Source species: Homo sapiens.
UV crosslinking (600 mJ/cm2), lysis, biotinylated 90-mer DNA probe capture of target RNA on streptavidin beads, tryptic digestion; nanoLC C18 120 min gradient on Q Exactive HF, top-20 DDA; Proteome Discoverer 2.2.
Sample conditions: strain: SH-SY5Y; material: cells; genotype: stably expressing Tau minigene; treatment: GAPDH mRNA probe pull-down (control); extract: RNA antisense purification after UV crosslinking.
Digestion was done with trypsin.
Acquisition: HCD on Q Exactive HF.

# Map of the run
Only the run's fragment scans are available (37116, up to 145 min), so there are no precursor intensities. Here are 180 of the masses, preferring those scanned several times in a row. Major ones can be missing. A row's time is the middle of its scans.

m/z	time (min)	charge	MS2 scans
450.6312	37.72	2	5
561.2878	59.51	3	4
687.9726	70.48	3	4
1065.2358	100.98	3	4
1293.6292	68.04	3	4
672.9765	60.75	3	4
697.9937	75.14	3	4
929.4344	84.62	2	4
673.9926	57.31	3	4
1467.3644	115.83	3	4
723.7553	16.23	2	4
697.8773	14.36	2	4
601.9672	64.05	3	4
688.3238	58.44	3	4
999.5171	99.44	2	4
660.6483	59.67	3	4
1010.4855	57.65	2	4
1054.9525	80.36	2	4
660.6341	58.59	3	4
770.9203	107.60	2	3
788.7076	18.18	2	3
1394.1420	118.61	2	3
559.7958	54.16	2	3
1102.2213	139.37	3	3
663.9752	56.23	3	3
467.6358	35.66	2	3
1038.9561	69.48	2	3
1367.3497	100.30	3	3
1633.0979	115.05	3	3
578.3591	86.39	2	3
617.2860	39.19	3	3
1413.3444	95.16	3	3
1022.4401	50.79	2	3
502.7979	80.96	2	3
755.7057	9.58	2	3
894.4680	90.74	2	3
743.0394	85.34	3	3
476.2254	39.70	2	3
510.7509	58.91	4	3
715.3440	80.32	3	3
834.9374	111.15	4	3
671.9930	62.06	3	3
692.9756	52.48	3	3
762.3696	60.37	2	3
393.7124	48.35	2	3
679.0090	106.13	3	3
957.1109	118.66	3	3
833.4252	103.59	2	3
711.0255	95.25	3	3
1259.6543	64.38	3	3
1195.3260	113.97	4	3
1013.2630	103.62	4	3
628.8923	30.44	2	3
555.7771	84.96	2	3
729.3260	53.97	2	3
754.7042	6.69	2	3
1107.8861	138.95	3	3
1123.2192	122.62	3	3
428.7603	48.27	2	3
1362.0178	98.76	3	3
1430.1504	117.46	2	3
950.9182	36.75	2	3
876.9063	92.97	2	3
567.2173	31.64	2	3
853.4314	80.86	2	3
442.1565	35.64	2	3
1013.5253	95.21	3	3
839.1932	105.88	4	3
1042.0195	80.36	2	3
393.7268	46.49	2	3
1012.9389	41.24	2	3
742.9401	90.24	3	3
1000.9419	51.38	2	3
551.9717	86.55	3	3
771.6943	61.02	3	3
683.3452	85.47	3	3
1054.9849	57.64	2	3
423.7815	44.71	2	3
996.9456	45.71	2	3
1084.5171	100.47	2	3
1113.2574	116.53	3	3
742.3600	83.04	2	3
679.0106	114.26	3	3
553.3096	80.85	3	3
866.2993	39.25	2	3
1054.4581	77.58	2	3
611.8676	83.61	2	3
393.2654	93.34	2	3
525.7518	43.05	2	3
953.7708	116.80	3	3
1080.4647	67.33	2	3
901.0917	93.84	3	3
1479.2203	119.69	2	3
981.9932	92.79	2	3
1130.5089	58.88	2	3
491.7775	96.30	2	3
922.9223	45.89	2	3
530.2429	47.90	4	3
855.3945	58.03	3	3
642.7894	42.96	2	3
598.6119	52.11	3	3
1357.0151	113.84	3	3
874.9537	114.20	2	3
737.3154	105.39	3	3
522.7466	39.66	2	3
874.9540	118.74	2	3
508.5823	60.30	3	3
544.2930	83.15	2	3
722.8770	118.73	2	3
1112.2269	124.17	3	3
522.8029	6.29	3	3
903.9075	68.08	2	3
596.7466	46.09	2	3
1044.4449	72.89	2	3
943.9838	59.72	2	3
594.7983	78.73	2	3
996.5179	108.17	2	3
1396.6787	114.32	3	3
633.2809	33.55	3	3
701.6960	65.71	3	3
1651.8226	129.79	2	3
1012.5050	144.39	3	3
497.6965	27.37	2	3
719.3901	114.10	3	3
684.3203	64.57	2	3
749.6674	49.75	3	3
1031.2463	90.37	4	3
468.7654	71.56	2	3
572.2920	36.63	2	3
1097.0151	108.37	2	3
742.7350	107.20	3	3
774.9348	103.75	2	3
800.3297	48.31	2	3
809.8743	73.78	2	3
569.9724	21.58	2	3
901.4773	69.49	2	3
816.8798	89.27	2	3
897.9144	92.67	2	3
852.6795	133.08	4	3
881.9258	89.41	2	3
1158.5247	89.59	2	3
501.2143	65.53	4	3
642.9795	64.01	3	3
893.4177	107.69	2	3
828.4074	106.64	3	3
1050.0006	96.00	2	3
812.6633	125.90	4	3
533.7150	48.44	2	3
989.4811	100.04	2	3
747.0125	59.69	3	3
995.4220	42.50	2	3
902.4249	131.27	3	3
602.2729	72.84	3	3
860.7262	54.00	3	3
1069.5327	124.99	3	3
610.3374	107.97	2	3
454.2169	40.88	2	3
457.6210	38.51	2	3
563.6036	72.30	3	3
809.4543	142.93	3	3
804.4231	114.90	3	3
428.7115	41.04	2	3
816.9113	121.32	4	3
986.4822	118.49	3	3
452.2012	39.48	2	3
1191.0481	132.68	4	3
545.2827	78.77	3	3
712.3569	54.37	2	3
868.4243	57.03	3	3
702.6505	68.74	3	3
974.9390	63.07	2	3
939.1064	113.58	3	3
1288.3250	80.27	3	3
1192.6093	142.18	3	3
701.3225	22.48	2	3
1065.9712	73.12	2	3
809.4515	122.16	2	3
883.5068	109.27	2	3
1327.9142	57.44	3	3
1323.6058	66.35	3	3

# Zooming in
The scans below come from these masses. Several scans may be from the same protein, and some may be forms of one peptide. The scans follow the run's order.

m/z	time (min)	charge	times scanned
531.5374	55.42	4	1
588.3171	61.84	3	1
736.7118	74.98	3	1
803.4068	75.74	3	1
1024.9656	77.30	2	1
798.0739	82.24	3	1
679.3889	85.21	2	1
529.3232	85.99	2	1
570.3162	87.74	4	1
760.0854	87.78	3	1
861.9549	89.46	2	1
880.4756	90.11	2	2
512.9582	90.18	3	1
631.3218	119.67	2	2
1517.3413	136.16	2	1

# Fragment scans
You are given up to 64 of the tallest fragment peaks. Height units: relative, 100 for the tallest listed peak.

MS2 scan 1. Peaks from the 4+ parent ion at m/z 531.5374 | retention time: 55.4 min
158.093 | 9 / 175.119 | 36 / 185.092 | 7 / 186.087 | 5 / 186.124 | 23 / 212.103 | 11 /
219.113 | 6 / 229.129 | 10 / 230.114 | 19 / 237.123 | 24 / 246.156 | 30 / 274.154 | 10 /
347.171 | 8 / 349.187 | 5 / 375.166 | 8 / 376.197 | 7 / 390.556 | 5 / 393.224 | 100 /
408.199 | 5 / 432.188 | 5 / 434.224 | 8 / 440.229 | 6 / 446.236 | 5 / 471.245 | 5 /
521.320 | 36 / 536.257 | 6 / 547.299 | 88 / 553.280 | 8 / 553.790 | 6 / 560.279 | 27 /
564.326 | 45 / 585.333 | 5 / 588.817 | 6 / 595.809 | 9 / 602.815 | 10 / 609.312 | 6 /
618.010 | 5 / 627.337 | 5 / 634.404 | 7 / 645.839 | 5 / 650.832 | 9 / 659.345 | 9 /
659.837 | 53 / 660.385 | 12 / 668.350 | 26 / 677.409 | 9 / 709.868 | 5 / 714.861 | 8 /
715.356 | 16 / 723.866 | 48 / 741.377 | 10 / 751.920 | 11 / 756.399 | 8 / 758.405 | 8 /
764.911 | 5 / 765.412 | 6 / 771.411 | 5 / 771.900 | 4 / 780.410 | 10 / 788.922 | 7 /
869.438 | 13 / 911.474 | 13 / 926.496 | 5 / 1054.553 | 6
Annotated peaks:
y3: 393.224
y4-NH3: 547.299
b13++: 659.837
b14++: 723.866
y4: 564.326
y1: 175.119
y2: 246.156
b6-H2O: 560.279
GK internal: 186.124
b3: 230.114
b14-NH3++: 715.356
b9: 911.474
y5-NH3: 660.385
b3-H2O: 212.103
b15++: 780.410
y2-NH3: 229.129
y4-NH3++: 274.154
b12++: 602.815
b13-H2O++: 650.832
y1-NH3: 158.093
y5: 677.409
b11++: 553.280
b8-H2O: 756.399
b4-H2O: 375.166
b14-H2O++: 714.861
y3-NH3: 376.197
y13-NH3++ iso1: 765.412
FA internal: 219.113
b13+++: 440.229
PVHHGV internal: 627.337
HGVN internal: 408.199
y13-NH3++: 764.911
PVHH internal: 471.245
YGK internal: 349.187
b5-H2O: 432.188
b15-NH3++: 771.900
Top candidate: GATYGKPVHHGVNQLK[Carbamyl]FAR - 0.90
Source protein: Large ribosomal subunit protein eL15 (RPL15, P61313)

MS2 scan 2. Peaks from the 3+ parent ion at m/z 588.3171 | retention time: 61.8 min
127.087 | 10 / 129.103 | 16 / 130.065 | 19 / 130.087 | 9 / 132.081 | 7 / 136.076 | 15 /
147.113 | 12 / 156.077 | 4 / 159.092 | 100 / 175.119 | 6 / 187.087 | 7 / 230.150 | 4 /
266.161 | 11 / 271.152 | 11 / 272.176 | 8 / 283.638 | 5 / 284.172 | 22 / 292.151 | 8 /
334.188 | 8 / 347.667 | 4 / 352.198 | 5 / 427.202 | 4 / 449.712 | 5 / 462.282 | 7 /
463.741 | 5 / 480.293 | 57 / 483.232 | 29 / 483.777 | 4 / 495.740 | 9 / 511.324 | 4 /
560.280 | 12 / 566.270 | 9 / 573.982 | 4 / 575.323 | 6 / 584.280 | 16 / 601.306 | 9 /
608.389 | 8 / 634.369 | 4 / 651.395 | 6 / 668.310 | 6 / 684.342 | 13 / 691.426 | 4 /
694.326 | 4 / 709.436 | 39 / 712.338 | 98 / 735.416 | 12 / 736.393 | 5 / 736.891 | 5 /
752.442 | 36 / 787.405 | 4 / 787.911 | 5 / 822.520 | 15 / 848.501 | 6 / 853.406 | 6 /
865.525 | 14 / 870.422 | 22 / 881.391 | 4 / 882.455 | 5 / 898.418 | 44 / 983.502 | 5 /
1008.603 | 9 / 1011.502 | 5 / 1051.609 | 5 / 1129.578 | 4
Annotated peaks:
immonium W: 159.092
b6: 712.338
y4: 480.293
b7: 898.418
y6: 752.442
b4: 483.232
y2: 284.172
a7: 870.422
b5: 584.280
y1-H2O: 129.103
y7: 865.525
a6: 684.342
y1: 147.113
y6-NH3: 735.416
y2-H2O: 266.161
b2: 271.152
b5-H2O: 566.270
y1-NH3: 130.087
PVH internal: 334.188
y4-H2O: 462.282
y5: 651.395
y7-NH3: 848.501
b5-H2O++: 283.638
b8: 1011.502
y8: 1051.609
b7++: 449.712
a8: 983.502
b7-NH3: 881.391
b6-H2O: 694.326
y5-NH3: 634.369
b6-H2O++: 347.667
Top candidate: RNPDTQWITK[Carbamyl]PVHK - 0.90
Source protein: Large ribosomal subunit protein eL15 (RPL15, P61313)

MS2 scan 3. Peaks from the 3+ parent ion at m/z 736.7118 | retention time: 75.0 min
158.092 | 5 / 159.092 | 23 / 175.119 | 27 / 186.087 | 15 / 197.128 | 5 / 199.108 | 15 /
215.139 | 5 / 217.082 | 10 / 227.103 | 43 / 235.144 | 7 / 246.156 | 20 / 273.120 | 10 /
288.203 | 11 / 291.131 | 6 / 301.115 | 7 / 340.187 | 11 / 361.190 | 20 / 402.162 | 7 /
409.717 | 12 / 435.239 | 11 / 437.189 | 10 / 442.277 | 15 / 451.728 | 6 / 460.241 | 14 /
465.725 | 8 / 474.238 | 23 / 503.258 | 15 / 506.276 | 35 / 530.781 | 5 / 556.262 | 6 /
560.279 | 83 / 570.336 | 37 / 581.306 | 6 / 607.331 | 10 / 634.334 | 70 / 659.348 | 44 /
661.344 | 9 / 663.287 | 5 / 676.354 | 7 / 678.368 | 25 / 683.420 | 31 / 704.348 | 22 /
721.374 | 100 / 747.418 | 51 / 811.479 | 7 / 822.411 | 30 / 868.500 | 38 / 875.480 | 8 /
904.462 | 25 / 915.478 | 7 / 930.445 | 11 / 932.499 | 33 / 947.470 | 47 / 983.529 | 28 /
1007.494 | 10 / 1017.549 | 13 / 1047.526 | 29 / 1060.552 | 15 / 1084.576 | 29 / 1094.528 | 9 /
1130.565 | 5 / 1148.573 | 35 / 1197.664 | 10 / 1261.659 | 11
Annotated peaks:
b6: 721.374
y5: 634.334
y6: 747.418
b8: 947.470
PE internal: 227.103
y8-CH4SO: 868.500
y5-CH4SO: 570.336
y4: 506.276
y10: 1148.573
y8: 932.499
y6-CH4SO: 683.420
y10-CH4SO: 1084.576
y9: 1047.526
y9-CH4SO: 983.529
y1: 175.119
b8++: 474.238
b6-NH3: 704.348
b6++: 361.190
b9: 1060.552
NA internal: 186.087
y4-CH4SO: 442.277
PE-CO internal: 199.108
b7++: 409.717
b8-NH3: 930.445
y11: 1261.659
y2: 288.203
y3: 435.239
PEL internal: 340.187
b5: 607.331
y11-CH4SO: 1197.664
HNAN internal: 437.189
TD internal: 217.082
b8-NH3++: 465.725
y7: 875.480
DGQ internal: 301.115
TDGQ internal: 402.162
y8-NH3: 915.478
y7-CH4SO: 811.479
PELTD internal: 556.262
b10++: 581.306
LT internal: 215.139
y1-NH3: 158.092
b9++: 530.781
y10-H2O: 1130.565
LT-H2O internal: 197.128
Top candidate: K[Carbamyl]IHNANPELTDGQIQAM[Oxidation]LR - 0.55; [Carbamyl]-KIHNANPELTDGQIQAM[Oxidation]LR - 0.30
Positional isomers that this scan does not fully resolve.
Source protein: Acetyl-CoA carboxylase 1 (ACACA, Q13085)

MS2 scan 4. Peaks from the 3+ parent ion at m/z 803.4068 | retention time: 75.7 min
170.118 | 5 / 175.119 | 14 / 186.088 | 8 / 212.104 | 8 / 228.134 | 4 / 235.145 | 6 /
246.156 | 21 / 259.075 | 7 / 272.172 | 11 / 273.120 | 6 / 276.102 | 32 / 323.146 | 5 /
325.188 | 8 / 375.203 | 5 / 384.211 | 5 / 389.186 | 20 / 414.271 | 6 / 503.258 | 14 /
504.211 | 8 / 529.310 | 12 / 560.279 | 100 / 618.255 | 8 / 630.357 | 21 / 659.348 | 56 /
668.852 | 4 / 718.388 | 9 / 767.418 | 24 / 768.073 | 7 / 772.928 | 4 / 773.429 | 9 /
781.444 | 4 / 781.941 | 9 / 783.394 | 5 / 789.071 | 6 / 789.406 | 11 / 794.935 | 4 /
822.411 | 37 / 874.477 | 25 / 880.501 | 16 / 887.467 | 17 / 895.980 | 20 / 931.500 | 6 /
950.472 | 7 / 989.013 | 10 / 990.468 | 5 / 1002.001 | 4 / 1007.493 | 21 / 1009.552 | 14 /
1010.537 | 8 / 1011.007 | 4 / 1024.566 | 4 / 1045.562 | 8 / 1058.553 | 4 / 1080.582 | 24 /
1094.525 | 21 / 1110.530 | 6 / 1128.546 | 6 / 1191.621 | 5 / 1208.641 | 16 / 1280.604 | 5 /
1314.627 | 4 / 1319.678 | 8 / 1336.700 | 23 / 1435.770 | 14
Annotated peaks:
b2: 276.102
y10: 1080.582
y7: 767.418
y12: 1336.700
y6: 630.357
y16++: 895.980
b3: 389.186
y16-NH3++: 887.467
y11: 1208.641
y8: 880.501
y9: 1009.552
y13: 1435.770
y1: 175.119
y5: 529.310
y2: 272.172
y13++: 718.388
b4: 504.211
b2-CH4SO: 212.104
y12-NH3: 1319.678
b3-CH4SO: 325.188
b5: 618.255
b2-NH3: 259.075
y7-H2O++: 375.203
y7++: 384.211
y11-NH3: 1191.621
y18-NH3++: 1002.001
y19-NH3++: 1058.553
y12++: 668.852
y14-H2O++: 794.935
y4-NH3++: 228.134
Top candidate: M[Oxidation]QLDNPSK[Carbamyl]VQQAELHTGSLPR - 0.90
Source protein: Acetyl-CoA carboxylase 1 (ACACA, Q13085)

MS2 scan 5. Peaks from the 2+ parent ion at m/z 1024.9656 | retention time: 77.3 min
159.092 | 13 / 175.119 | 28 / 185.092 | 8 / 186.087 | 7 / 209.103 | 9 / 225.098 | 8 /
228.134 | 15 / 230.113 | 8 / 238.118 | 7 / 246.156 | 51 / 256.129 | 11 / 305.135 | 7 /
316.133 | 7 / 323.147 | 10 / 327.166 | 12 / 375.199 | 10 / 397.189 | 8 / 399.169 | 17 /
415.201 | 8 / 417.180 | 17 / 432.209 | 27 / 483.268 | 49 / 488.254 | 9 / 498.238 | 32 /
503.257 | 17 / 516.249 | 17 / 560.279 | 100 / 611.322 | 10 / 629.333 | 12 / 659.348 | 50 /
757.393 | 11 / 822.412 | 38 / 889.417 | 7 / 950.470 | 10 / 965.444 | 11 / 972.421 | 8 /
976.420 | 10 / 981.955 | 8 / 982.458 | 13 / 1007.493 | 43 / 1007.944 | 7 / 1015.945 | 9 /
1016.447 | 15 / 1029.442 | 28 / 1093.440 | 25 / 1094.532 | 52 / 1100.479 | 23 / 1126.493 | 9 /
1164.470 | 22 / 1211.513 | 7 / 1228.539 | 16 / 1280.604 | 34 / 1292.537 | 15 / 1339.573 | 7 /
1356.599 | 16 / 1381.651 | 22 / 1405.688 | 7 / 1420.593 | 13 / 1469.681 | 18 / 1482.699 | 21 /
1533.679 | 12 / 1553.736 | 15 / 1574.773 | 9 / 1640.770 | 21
Annotated peaks:
y5: 483.268
b5-H2O: 498.238
y11-CH4SO: 1029.442
y1: 175.119
y11: 1093.440
y12-CH4SO: 1100.479
y12: 1164.470
y15-CH4SO: 1469.681
b4-H2O: 399.169
b5: 516.249
b4: 417.180
y14-CH4SO: 1356.599
y13-CH4SO: 1228.539
y13: 1292.537
precursor-NH3++: 1016.447
y14: 1420.593
b6: 629.333
y15: 1533.679
b7: 757.393
b6-H2O: 611.322
a5: 488.254
PMSV internal: 415.201
y10-CH4SO: 972.421
AGG internal: 186.087
PMS internal: 316.133
Top candidate: TPMSVLQQAGGSM[Oxidation]M[Oxidation]DGPGPR - 0.90
Source protein: Serine/arginine repetitive matrix protein 2 (SRRM2, Q9UQ35)

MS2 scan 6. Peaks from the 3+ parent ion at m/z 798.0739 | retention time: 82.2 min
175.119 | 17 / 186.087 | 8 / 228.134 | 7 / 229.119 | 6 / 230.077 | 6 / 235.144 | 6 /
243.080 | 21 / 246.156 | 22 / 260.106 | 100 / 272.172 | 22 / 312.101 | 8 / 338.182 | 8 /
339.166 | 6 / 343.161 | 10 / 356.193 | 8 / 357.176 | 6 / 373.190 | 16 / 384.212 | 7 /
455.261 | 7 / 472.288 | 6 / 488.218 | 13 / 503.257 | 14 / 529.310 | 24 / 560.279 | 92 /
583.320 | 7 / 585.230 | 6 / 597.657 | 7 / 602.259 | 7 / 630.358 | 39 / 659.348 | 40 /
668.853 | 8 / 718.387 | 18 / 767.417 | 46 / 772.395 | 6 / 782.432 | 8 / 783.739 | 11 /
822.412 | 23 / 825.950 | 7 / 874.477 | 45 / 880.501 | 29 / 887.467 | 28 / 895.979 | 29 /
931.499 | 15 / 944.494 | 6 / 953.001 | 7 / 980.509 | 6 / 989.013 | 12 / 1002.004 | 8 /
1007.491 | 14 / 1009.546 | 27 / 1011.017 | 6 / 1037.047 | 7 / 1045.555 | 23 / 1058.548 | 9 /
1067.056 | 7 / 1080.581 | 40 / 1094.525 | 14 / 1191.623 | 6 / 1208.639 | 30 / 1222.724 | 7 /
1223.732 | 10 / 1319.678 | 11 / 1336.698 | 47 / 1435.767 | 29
Annotated peaks: no ion series assigned
Top candidate: unidentified

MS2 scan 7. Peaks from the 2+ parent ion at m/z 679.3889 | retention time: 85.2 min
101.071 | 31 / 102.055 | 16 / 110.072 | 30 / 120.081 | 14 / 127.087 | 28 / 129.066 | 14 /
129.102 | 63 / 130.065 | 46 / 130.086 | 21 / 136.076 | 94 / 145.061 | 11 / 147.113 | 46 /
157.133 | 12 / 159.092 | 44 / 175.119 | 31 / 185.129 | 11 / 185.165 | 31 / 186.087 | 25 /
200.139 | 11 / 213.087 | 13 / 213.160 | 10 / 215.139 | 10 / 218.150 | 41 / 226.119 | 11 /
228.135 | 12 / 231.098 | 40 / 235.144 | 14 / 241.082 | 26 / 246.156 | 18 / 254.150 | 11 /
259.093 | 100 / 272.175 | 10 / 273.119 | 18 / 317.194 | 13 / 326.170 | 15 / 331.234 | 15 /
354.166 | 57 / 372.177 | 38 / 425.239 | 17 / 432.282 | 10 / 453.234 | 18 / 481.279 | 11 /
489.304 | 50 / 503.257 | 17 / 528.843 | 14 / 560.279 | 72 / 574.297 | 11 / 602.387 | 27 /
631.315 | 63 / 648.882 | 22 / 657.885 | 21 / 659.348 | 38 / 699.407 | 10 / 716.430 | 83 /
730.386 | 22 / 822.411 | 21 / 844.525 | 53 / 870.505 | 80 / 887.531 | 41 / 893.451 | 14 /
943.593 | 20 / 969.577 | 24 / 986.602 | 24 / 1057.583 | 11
Annotated peaks:
b2: 259.093
y7: 716.430
y8-NH3: 870.505
y1-H2O: 129.102
b3-H2O: 354.166
y5: 489.304
y1: 147.113
y2: 218.150
y8: 887.531
a2: 231.098
b3: 372.177
LV-CO internal: 185.165
y6: 602.387
b2-H2O: 241.082
y9-NH3: 969.577
y9: 986.602
y1-NH3: 130.086
b4-H2O: 453.234
a1: 102.055
y3: 331.234
NL internal: 228.135
IA-CO internal: 157.133
y2-H2O: 200.139
IA internal: 185.129
LV internal: 213.160
y4: 432.282
TI internal: 215.139
y7-NH3: 699.407
Top candidate: EELVK[Carbamyl]NLGTIAK - 0.90
Source protein: Endoplasmin (HSP90B1, P14625)

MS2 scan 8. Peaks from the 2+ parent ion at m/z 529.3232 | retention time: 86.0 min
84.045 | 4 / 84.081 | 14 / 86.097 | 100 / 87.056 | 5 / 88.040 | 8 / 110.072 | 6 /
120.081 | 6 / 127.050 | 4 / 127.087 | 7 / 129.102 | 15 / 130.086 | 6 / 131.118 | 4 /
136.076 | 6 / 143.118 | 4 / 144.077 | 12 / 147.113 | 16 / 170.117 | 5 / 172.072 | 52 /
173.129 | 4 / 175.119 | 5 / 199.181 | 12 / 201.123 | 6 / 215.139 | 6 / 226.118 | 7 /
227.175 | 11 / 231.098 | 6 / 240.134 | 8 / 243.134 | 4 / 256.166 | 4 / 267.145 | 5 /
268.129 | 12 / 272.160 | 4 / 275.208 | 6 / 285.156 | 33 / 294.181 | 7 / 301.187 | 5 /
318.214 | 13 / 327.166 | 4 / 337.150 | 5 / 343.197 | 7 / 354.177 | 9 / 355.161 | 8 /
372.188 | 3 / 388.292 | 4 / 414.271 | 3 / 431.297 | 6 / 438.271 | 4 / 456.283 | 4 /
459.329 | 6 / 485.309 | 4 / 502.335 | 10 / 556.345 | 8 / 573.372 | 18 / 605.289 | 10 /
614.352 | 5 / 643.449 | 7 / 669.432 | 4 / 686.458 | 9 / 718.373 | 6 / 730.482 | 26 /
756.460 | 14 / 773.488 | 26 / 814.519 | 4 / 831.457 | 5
Annotated peaks:
immonium L/I: 86.097
b2: 172.072
b3: 285.156
y7: 773.488
y5: 573.372
y1: 147.113
y1-H2O: 129.102
immonium K-NH3: 84.081
y7-NH3: 756.460
y2: 318.214
a2: 144.077
b3-NH3: 268.129
y4: 502.335
b4-H2O: 354.177
y6: 686.458
b4-NH3: 355.161
y5-NH3: 556.345
SLAA internal: 343.197
y1-NH3: 130.086
LS internal: 201.123
y3: 431.297
y2-NH3: 301.187
a1: 87.056
b3-H2O: 267.145
LS-CO internal: 173.129
y4-NH3: 485.309
y6-NH3: 669.432
LAA internal: 256.166
SLA internal: 272.160
y3-NH3: 414.271
b4: 372.188
Top candidate: NGLSLAALK[Carbamyl]K - 0.90
Source protein: Histone H1.5 (H1-5, P16401)

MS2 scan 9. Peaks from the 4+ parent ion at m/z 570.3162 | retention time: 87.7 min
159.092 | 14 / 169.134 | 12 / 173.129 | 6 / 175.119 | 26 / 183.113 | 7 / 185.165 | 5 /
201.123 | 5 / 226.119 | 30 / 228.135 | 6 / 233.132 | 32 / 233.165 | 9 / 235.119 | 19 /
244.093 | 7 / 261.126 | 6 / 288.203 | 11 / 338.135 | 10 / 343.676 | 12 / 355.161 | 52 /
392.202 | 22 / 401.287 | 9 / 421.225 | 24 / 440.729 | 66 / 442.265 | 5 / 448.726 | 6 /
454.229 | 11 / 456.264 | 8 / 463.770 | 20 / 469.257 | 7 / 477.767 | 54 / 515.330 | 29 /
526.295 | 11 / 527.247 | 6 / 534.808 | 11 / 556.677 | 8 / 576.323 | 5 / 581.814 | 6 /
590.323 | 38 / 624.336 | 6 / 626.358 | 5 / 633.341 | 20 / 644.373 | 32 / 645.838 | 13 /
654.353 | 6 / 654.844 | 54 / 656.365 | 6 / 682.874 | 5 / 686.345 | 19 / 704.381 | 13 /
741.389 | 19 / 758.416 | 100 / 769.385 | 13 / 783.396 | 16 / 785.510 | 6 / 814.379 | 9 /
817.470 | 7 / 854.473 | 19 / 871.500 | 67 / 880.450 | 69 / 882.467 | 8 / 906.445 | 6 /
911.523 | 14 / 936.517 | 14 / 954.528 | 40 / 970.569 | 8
Annotated peaks:
y6: 758.416
y7: 871.500
b8++: 477.767
b11++: 654.844
PQE internal: 355.161
b8: 954.528
b10++: 590.323
y5: 644.373
PQ internal: 226.119
y4: 515.330
y1: 175.119
b7++: 421.225
y6-NH3: 741.389
y7-NH3: 854.473
b2: 235.119
b8-H2O: 936.517
b12++: 704.381
b11-H2O++: 645.838
PQEV internal: 454.229
y2: 288.203
b9++: 526.295
y3: 401.287
y8: 970.569
b15++: 882.467
b8-NH3++: 469.257
NE internal: 244.093
b5: 656.365
LN internal: 228.135
b10-NH3++: 581.814
y11-NH3++: 654.353
y5-H2O: 626.358
Top candidate: HPIK[Carbamyl]HQGLPQEVLNENLLR - 0.85
Source protein: Alpha-S1-casein (CSN1S1, P02662, Bos taurus), a common contaminant

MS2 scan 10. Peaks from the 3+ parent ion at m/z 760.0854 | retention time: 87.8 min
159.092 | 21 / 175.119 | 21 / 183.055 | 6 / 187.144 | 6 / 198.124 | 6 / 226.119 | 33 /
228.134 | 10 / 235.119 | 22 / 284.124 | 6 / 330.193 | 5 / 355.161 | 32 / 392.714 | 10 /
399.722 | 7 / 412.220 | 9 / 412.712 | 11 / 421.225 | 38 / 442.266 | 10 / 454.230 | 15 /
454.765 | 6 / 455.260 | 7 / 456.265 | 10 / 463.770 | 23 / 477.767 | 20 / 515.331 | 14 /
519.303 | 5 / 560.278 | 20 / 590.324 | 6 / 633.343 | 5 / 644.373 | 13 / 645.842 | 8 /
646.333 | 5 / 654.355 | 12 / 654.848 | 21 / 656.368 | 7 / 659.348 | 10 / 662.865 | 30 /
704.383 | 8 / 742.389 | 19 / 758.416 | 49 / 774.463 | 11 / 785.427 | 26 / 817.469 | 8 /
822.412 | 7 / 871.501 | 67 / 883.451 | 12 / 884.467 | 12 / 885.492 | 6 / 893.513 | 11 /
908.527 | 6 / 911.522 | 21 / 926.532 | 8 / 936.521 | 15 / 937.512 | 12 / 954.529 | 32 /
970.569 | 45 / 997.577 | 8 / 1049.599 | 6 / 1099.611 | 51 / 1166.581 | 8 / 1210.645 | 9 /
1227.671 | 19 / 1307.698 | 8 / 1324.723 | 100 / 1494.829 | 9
Same neutral mass as scan 9, in a different charge state and at about the same time. Shared peaks include scan 9's b11++, b12++, y1, y4, y5, y6, y7 and y8.
Annotated peaks:
y11: 1324.723
y7: 871.501
y9: 1099.611
y6: 758.416
y8: 970.569
b7++: 421.225
PQ internal: 226.119
PQE internal: 355.161
b8: 954.529
y11++: 662.865
b2: 235.119
y1: 175.119
b11++: 654.848
b8++: 477.767
y10: 1227.671
PQEV internal: 454.230
b8-H2O: 936.521
y4: 515.331
y5: 644.373
y11-NH3++: 654.355
b7-NH3++: 412.712
b6++: 392.714
LN internal: 228.134
y13: 1494.829
b7-H2O++: 412.220
y10-NH3: 1210.645
b12++: 704.383
b11-H2O++: 645.842
y11-NH3: 1307.698
a8: 926.532
b5: 656.368
PQ-CO internal: 198.124
b10++: 590.324
b11-NH3++: 646.333
b4: 519.303
b3-H2O: 330.193
Top candidate: HPIK[Carbamyl]HQGLPQEVLNENLLR - 0.90
Source protein: Alpha-S1-casein (CSN1S1, P02662, Bos taurus), a common contaminant

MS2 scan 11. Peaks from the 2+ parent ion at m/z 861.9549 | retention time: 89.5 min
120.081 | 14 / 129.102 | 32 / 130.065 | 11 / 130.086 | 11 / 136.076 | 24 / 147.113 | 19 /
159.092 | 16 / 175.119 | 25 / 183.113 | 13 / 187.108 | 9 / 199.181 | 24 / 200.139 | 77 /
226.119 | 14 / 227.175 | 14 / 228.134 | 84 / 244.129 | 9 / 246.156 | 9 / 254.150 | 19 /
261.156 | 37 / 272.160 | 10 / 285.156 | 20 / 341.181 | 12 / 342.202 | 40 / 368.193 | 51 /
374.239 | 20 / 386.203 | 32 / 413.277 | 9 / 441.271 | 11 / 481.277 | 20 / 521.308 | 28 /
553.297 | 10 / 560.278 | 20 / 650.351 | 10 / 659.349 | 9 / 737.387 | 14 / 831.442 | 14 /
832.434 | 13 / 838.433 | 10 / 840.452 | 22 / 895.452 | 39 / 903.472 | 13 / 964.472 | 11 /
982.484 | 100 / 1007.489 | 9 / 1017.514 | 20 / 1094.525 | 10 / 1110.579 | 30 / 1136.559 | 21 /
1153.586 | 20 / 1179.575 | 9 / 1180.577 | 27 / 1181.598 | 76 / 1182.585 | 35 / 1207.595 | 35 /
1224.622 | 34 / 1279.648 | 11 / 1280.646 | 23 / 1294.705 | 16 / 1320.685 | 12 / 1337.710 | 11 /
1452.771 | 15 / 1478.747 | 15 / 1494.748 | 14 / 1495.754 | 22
Annotated peaks:
y9: 982.484
b2: 228.134
a2: 200.139
b4-H2O: 368.193
y8: 895.452
y2: 261.156
y11-NH3: 1207.595
y11: 1224.622
b4: 386.203
y1-H2O: 129.102
y4: 521.308
y10-NH3: 1136.559
b3: 285.156
y10: 1153.586
y3: 374.239
b5-H2O: 481.277
LGT-H2O internal: 254.150
y1: 147.113
y14-NH3: 1478.747
y6: 737.387
immonium F: 120.081
y12-NH3: 1320.685
y9-H2O: 964.472
y12: 1337.710
y1-NH3: 130.086
LGT internal: 272.160
b6-NH3: 553.297
y7: 838.433
y5: 650.351
y2-NH3: 244.129
Top candidate: NLGTIAK[Carbamyl]SGTSEFLNK - 0.90
Source protein: Endoplasmin (HSP90B1, P14625)

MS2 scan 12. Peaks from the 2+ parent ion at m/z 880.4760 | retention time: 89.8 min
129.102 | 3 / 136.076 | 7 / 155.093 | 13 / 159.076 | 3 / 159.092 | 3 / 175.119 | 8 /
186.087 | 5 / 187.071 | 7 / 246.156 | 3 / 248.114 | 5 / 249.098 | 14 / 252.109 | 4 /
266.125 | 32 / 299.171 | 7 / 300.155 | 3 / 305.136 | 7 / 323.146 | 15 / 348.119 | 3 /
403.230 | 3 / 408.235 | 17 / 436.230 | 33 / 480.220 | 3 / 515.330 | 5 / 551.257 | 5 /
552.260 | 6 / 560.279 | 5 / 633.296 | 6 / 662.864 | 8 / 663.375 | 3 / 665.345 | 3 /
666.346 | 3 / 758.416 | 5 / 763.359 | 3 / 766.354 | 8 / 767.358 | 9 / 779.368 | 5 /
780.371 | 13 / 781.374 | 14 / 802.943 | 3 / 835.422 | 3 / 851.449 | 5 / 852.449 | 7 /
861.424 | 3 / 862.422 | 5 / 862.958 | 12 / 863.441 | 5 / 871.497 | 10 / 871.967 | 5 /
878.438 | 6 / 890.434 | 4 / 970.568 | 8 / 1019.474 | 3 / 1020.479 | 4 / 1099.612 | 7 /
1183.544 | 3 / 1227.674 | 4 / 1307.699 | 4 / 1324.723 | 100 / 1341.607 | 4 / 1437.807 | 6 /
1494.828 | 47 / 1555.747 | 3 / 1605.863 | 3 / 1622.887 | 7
Against scan 10, this peptide measures about 518.30 Da lighter. The peaks in common include scan 10's y6, y7, y8, y9, y10, y11, y11++ and y13. Moved by the same mass: scan 10's b8 to 436.230 (b4 here).
Annotated peaks:
y11: 1324.723
y13: 1494.828
b4: 436.230
b2: 266.125
a4: 408.235
b3: 323.146
b2-NH3: 249.098
y7: 871.497
y1: 175.119
y8: 970.568
y11++: 662.864
y9: 1099.612
y14: 1622.887
QGL internal: 299.171
b3-H2O: 305.136
y12: 1437.807
precursor-NH3++: 871.967
y6: 758.416
y4: 515.330
QG internal: 186.087
b2-H2O: 248.114
y10: 1227.674
y11-NH3: 1307.699
y14-NH3: 1605.863
y14-H2O++: 802.943
Top candidate: HQGLPQEVLNENLLR - 0.99
Source protein: Alpha-S1-casein (CSN1S1, P02662, Bos taurus), a common contaminant

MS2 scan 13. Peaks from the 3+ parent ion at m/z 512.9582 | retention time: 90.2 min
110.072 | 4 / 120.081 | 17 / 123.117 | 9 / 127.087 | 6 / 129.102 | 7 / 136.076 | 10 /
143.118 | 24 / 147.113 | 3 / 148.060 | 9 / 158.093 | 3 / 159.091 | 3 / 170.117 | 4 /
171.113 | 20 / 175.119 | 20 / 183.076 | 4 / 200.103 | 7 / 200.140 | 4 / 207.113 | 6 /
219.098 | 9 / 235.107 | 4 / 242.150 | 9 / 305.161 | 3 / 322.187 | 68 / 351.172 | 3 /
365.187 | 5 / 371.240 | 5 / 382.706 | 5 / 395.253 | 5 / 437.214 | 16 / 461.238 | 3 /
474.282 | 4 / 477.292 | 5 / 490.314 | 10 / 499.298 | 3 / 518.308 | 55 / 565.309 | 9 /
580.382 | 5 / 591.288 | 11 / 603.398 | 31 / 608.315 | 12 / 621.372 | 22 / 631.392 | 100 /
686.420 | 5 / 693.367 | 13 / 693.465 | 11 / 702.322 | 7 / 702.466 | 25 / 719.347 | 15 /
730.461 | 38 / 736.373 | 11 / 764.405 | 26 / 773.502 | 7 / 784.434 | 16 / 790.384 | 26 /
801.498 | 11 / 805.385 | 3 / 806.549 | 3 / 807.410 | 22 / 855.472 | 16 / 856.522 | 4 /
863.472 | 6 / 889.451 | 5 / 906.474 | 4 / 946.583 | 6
Annotated peaks:
b5: 631.392
y2: 322.187
b4: 518.308
b6: 730.461
a5: 603.398
y6-NH3: 790.384
a6: 702.466
VA-CO internal: 143.118
y6: 807.410
VA internal: 171.113
y1: 175.119
immonium F: 120.081
y3: 437.214
y5-NH3: 719.347
y4: 608.315
y5: 736.373
y4-NH3: 591.288
b7: 801.498
a4: 490.314
a7: 773.502
AQ internal: 200.103
b2-NH3++: 127.087
b3: 371.240
y7-NH3: 889.451
y7: 906.474
y2-NH3: 305.161
y1-NH3: 158.093
Top candidate: RLTFLVAQK[Carbamyl]DFR - 0.90
Source protein: Acetyl-CoA carboxylase 1 (ACACA, Q13085)

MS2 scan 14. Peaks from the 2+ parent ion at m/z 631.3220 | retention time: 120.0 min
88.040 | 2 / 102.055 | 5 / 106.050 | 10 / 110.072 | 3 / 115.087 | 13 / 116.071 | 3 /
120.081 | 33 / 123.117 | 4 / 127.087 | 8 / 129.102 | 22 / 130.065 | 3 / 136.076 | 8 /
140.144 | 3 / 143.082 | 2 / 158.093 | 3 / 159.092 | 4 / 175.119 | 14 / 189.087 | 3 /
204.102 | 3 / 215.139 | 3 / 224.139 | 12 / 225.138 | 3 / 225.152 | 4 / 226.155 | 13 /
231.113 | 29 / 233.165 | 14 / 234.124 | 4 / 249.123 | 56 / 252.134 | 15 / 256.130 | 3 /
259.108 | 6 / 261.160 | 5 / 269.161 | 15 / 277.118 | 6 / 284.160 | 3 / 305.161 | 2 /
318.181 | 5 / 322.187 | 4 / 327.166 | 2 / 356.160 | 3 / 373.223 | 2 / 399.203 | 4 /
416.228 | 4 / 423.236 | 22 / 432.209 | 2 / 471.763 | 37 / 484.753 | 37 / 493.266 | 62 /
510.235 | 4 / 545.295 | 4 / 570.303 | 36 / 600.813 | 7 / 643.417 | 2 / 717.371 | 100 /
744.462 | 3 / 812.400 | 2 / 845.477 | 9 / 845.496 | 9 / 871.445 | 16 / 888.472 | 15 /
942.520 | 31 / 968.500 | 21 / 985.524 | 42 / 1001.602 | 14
Annotated peaks:
y5: 717.371
y7++: 493.266
a2: 249.123
y7: 985.524
y7-NH3++: 484.753
y4: 570.303
immonium F: 120.081
y3: 423.236
y7-NH3: 968.500
y6-NH3: 871.445
y6: 888.472
PK[Carbamyl] internal: 269.161
y1: 175.119
b2: 277.118
b2-H2O: 259.108
a1: 102.055
FPK[Carbamyl] internal: 416.228
y2: 322.187
b3-H2O: 356.160
y1-NH3: 158.093
y2-NH3: 305.161
Top candidate: EFPK[Carbamyl]FFTFR - 0.90
Source protein: Acetyl-CoA carboxylase 1 (ACACA, Q13085) (or a close relative)

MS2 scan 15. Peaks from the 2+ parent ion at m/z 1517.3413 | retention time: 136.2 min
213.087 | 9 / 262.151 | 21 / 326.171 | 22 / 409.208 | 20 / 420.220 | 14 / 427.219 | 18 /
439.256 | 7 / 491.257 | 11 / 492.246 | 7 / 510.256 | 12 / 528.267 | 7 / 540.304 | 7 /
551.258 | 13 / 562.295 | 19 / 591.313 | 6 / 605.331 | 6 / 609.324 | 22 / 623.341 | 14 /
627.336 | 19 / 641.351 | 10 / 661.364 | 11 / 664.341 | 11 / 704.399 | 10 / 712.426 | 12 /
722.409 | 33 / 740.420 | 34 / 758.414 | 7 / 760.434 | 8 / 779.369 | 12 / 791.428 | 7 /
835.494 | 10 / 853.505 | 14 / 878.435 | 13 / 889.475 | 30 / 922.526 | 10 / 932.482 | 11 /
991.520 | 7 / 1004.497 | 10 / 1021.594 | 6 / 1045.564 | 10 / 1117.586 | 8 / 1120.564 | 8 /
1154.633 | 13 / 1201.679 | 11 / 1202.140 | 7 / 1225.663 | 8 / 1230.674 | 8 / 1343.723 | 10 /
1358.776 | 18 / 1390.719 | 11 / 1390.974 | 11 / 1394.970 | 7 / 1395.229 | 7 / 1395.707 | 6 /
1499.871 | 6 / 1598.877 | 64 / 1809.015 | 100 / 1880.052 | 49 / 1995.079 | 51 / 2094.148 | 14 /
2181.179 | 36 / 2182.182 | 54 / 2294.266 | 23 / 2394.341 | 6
Annotated peaks:
y18: 1809.015
y16: 1598.877
y22 iso1: 2182.182
y20: 1995.079
y19: 1880.052
y22: 2181.179
b7: 740.420
b7-H2O: 722.409
y9: 889.475
y23: 2294.266
b3: 326.171
PDLTTV internal: 627.336
y6: 562.295
PDLT internal: 427.219
b8: 853.505
y21: 2094.148
y4: 420.220
b6-H2O: 623.341
b11: 1154.633
a7: 712.426
y7: 661.364
y5: 491.257
b6: 641.351
y10: 1004.497
b8-H2O: 835.494
b9-H2O: 922.526
PD internal: 213.087
y12: 1230.674
y11: 1117.586
b12: 1225.663
y8: 760.434
b5: 540.304
y16-NH3++: 791.428
b4: 439.256
PDLTT internal: 528.267
b10-H2O: 1021.594
Top candidate: LPDLTTVISVDAPLPGTLLLDEVVAAGSTR - 0.99
Source protein: Medium-chain acyl-CoA ligase ACSF2, mitochondrial (ACSF2, Q96CM8)

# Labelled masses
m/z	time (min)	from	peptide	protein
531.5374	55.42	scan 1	GATYGKPVHHGVNQLK[Carbamyl]FAR	RPL15
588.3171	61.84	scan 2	RNPDTQWITK[Carbamyl]PVHK	RPL15
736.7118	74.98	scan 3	K[Carbamyl]IHNANPELTDGQIQAM[Oxidation]LR (site uncertain)	ACACA
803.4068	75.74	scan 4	M[Oxidation]QLDNPSK[Carbamyl]VQQAELHTGSLPR	ACACA
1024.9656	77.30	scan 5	TPMSVLQQAGGSM[Oxidation]M[Oxidation]DGPGPR	SRRM2
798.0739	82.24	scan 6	unlabelled	-
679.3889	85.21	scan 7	EELVK[Carbamyl]NLGTIAK	HSP90B1
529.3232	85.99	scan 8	NGLSLAALK[Carbamyl]K	H1-5
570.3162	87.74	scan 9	HPIK[Carbamyl]HQGLPQEVLNENLLR	CSN1S1 of Bos taurus, a contaminant
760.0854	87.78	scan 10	HPIK[Carbamyl]HQGLPQEVLNENLLR	CSN1S1 of Bos taurus, a contaminant
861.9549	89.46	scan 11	NLGTIAK[Carbamyl]SGTSEFLNK	HSP90B1
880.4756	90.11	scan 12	HQGLPQEVLNENLLR	CSN1S1 of Bos taurus, a contaminant
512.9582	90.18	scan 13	RLTFLVAQK[Carbamyl]DFR	ACACA
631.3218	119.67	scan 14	EFPK[Carbamyl]FFTFR	ACACA (or a close relative)
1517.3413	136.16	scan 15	LPDLTTVISVDAPLPGTLLLDEVVAAGSTR	ACSF2

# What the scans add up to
- Scans 1 and 2: 2 peptides of Large ribosomal subunit protein eL15 (RPL15, P61313). These scans cover residues 78-96 and 144-157 of its 204 residues.
- Scans 3, 4, 13 and 14: 4 peptides of Acetyl-CoA carboxylase 1 (ACACA, Q13085). These scans cover residues 818-838, 1326-1337, 1351-1359 and 2231-2249 of its 2346 residues. 1 of the peptides could also come from a close relative.
- Scans 7 and 11: 2 peptides of Endoplasmin (HSP90B1, P14625). These scans cover residues 157-177 of its 803 residues.
- Scans 9, 10 and 12: 2 peptides of Alpha-S1-casein (CSN1S1, P02662, Bos taurus), a common contaminant. These scans cover residues 19-37 of its 214 residues.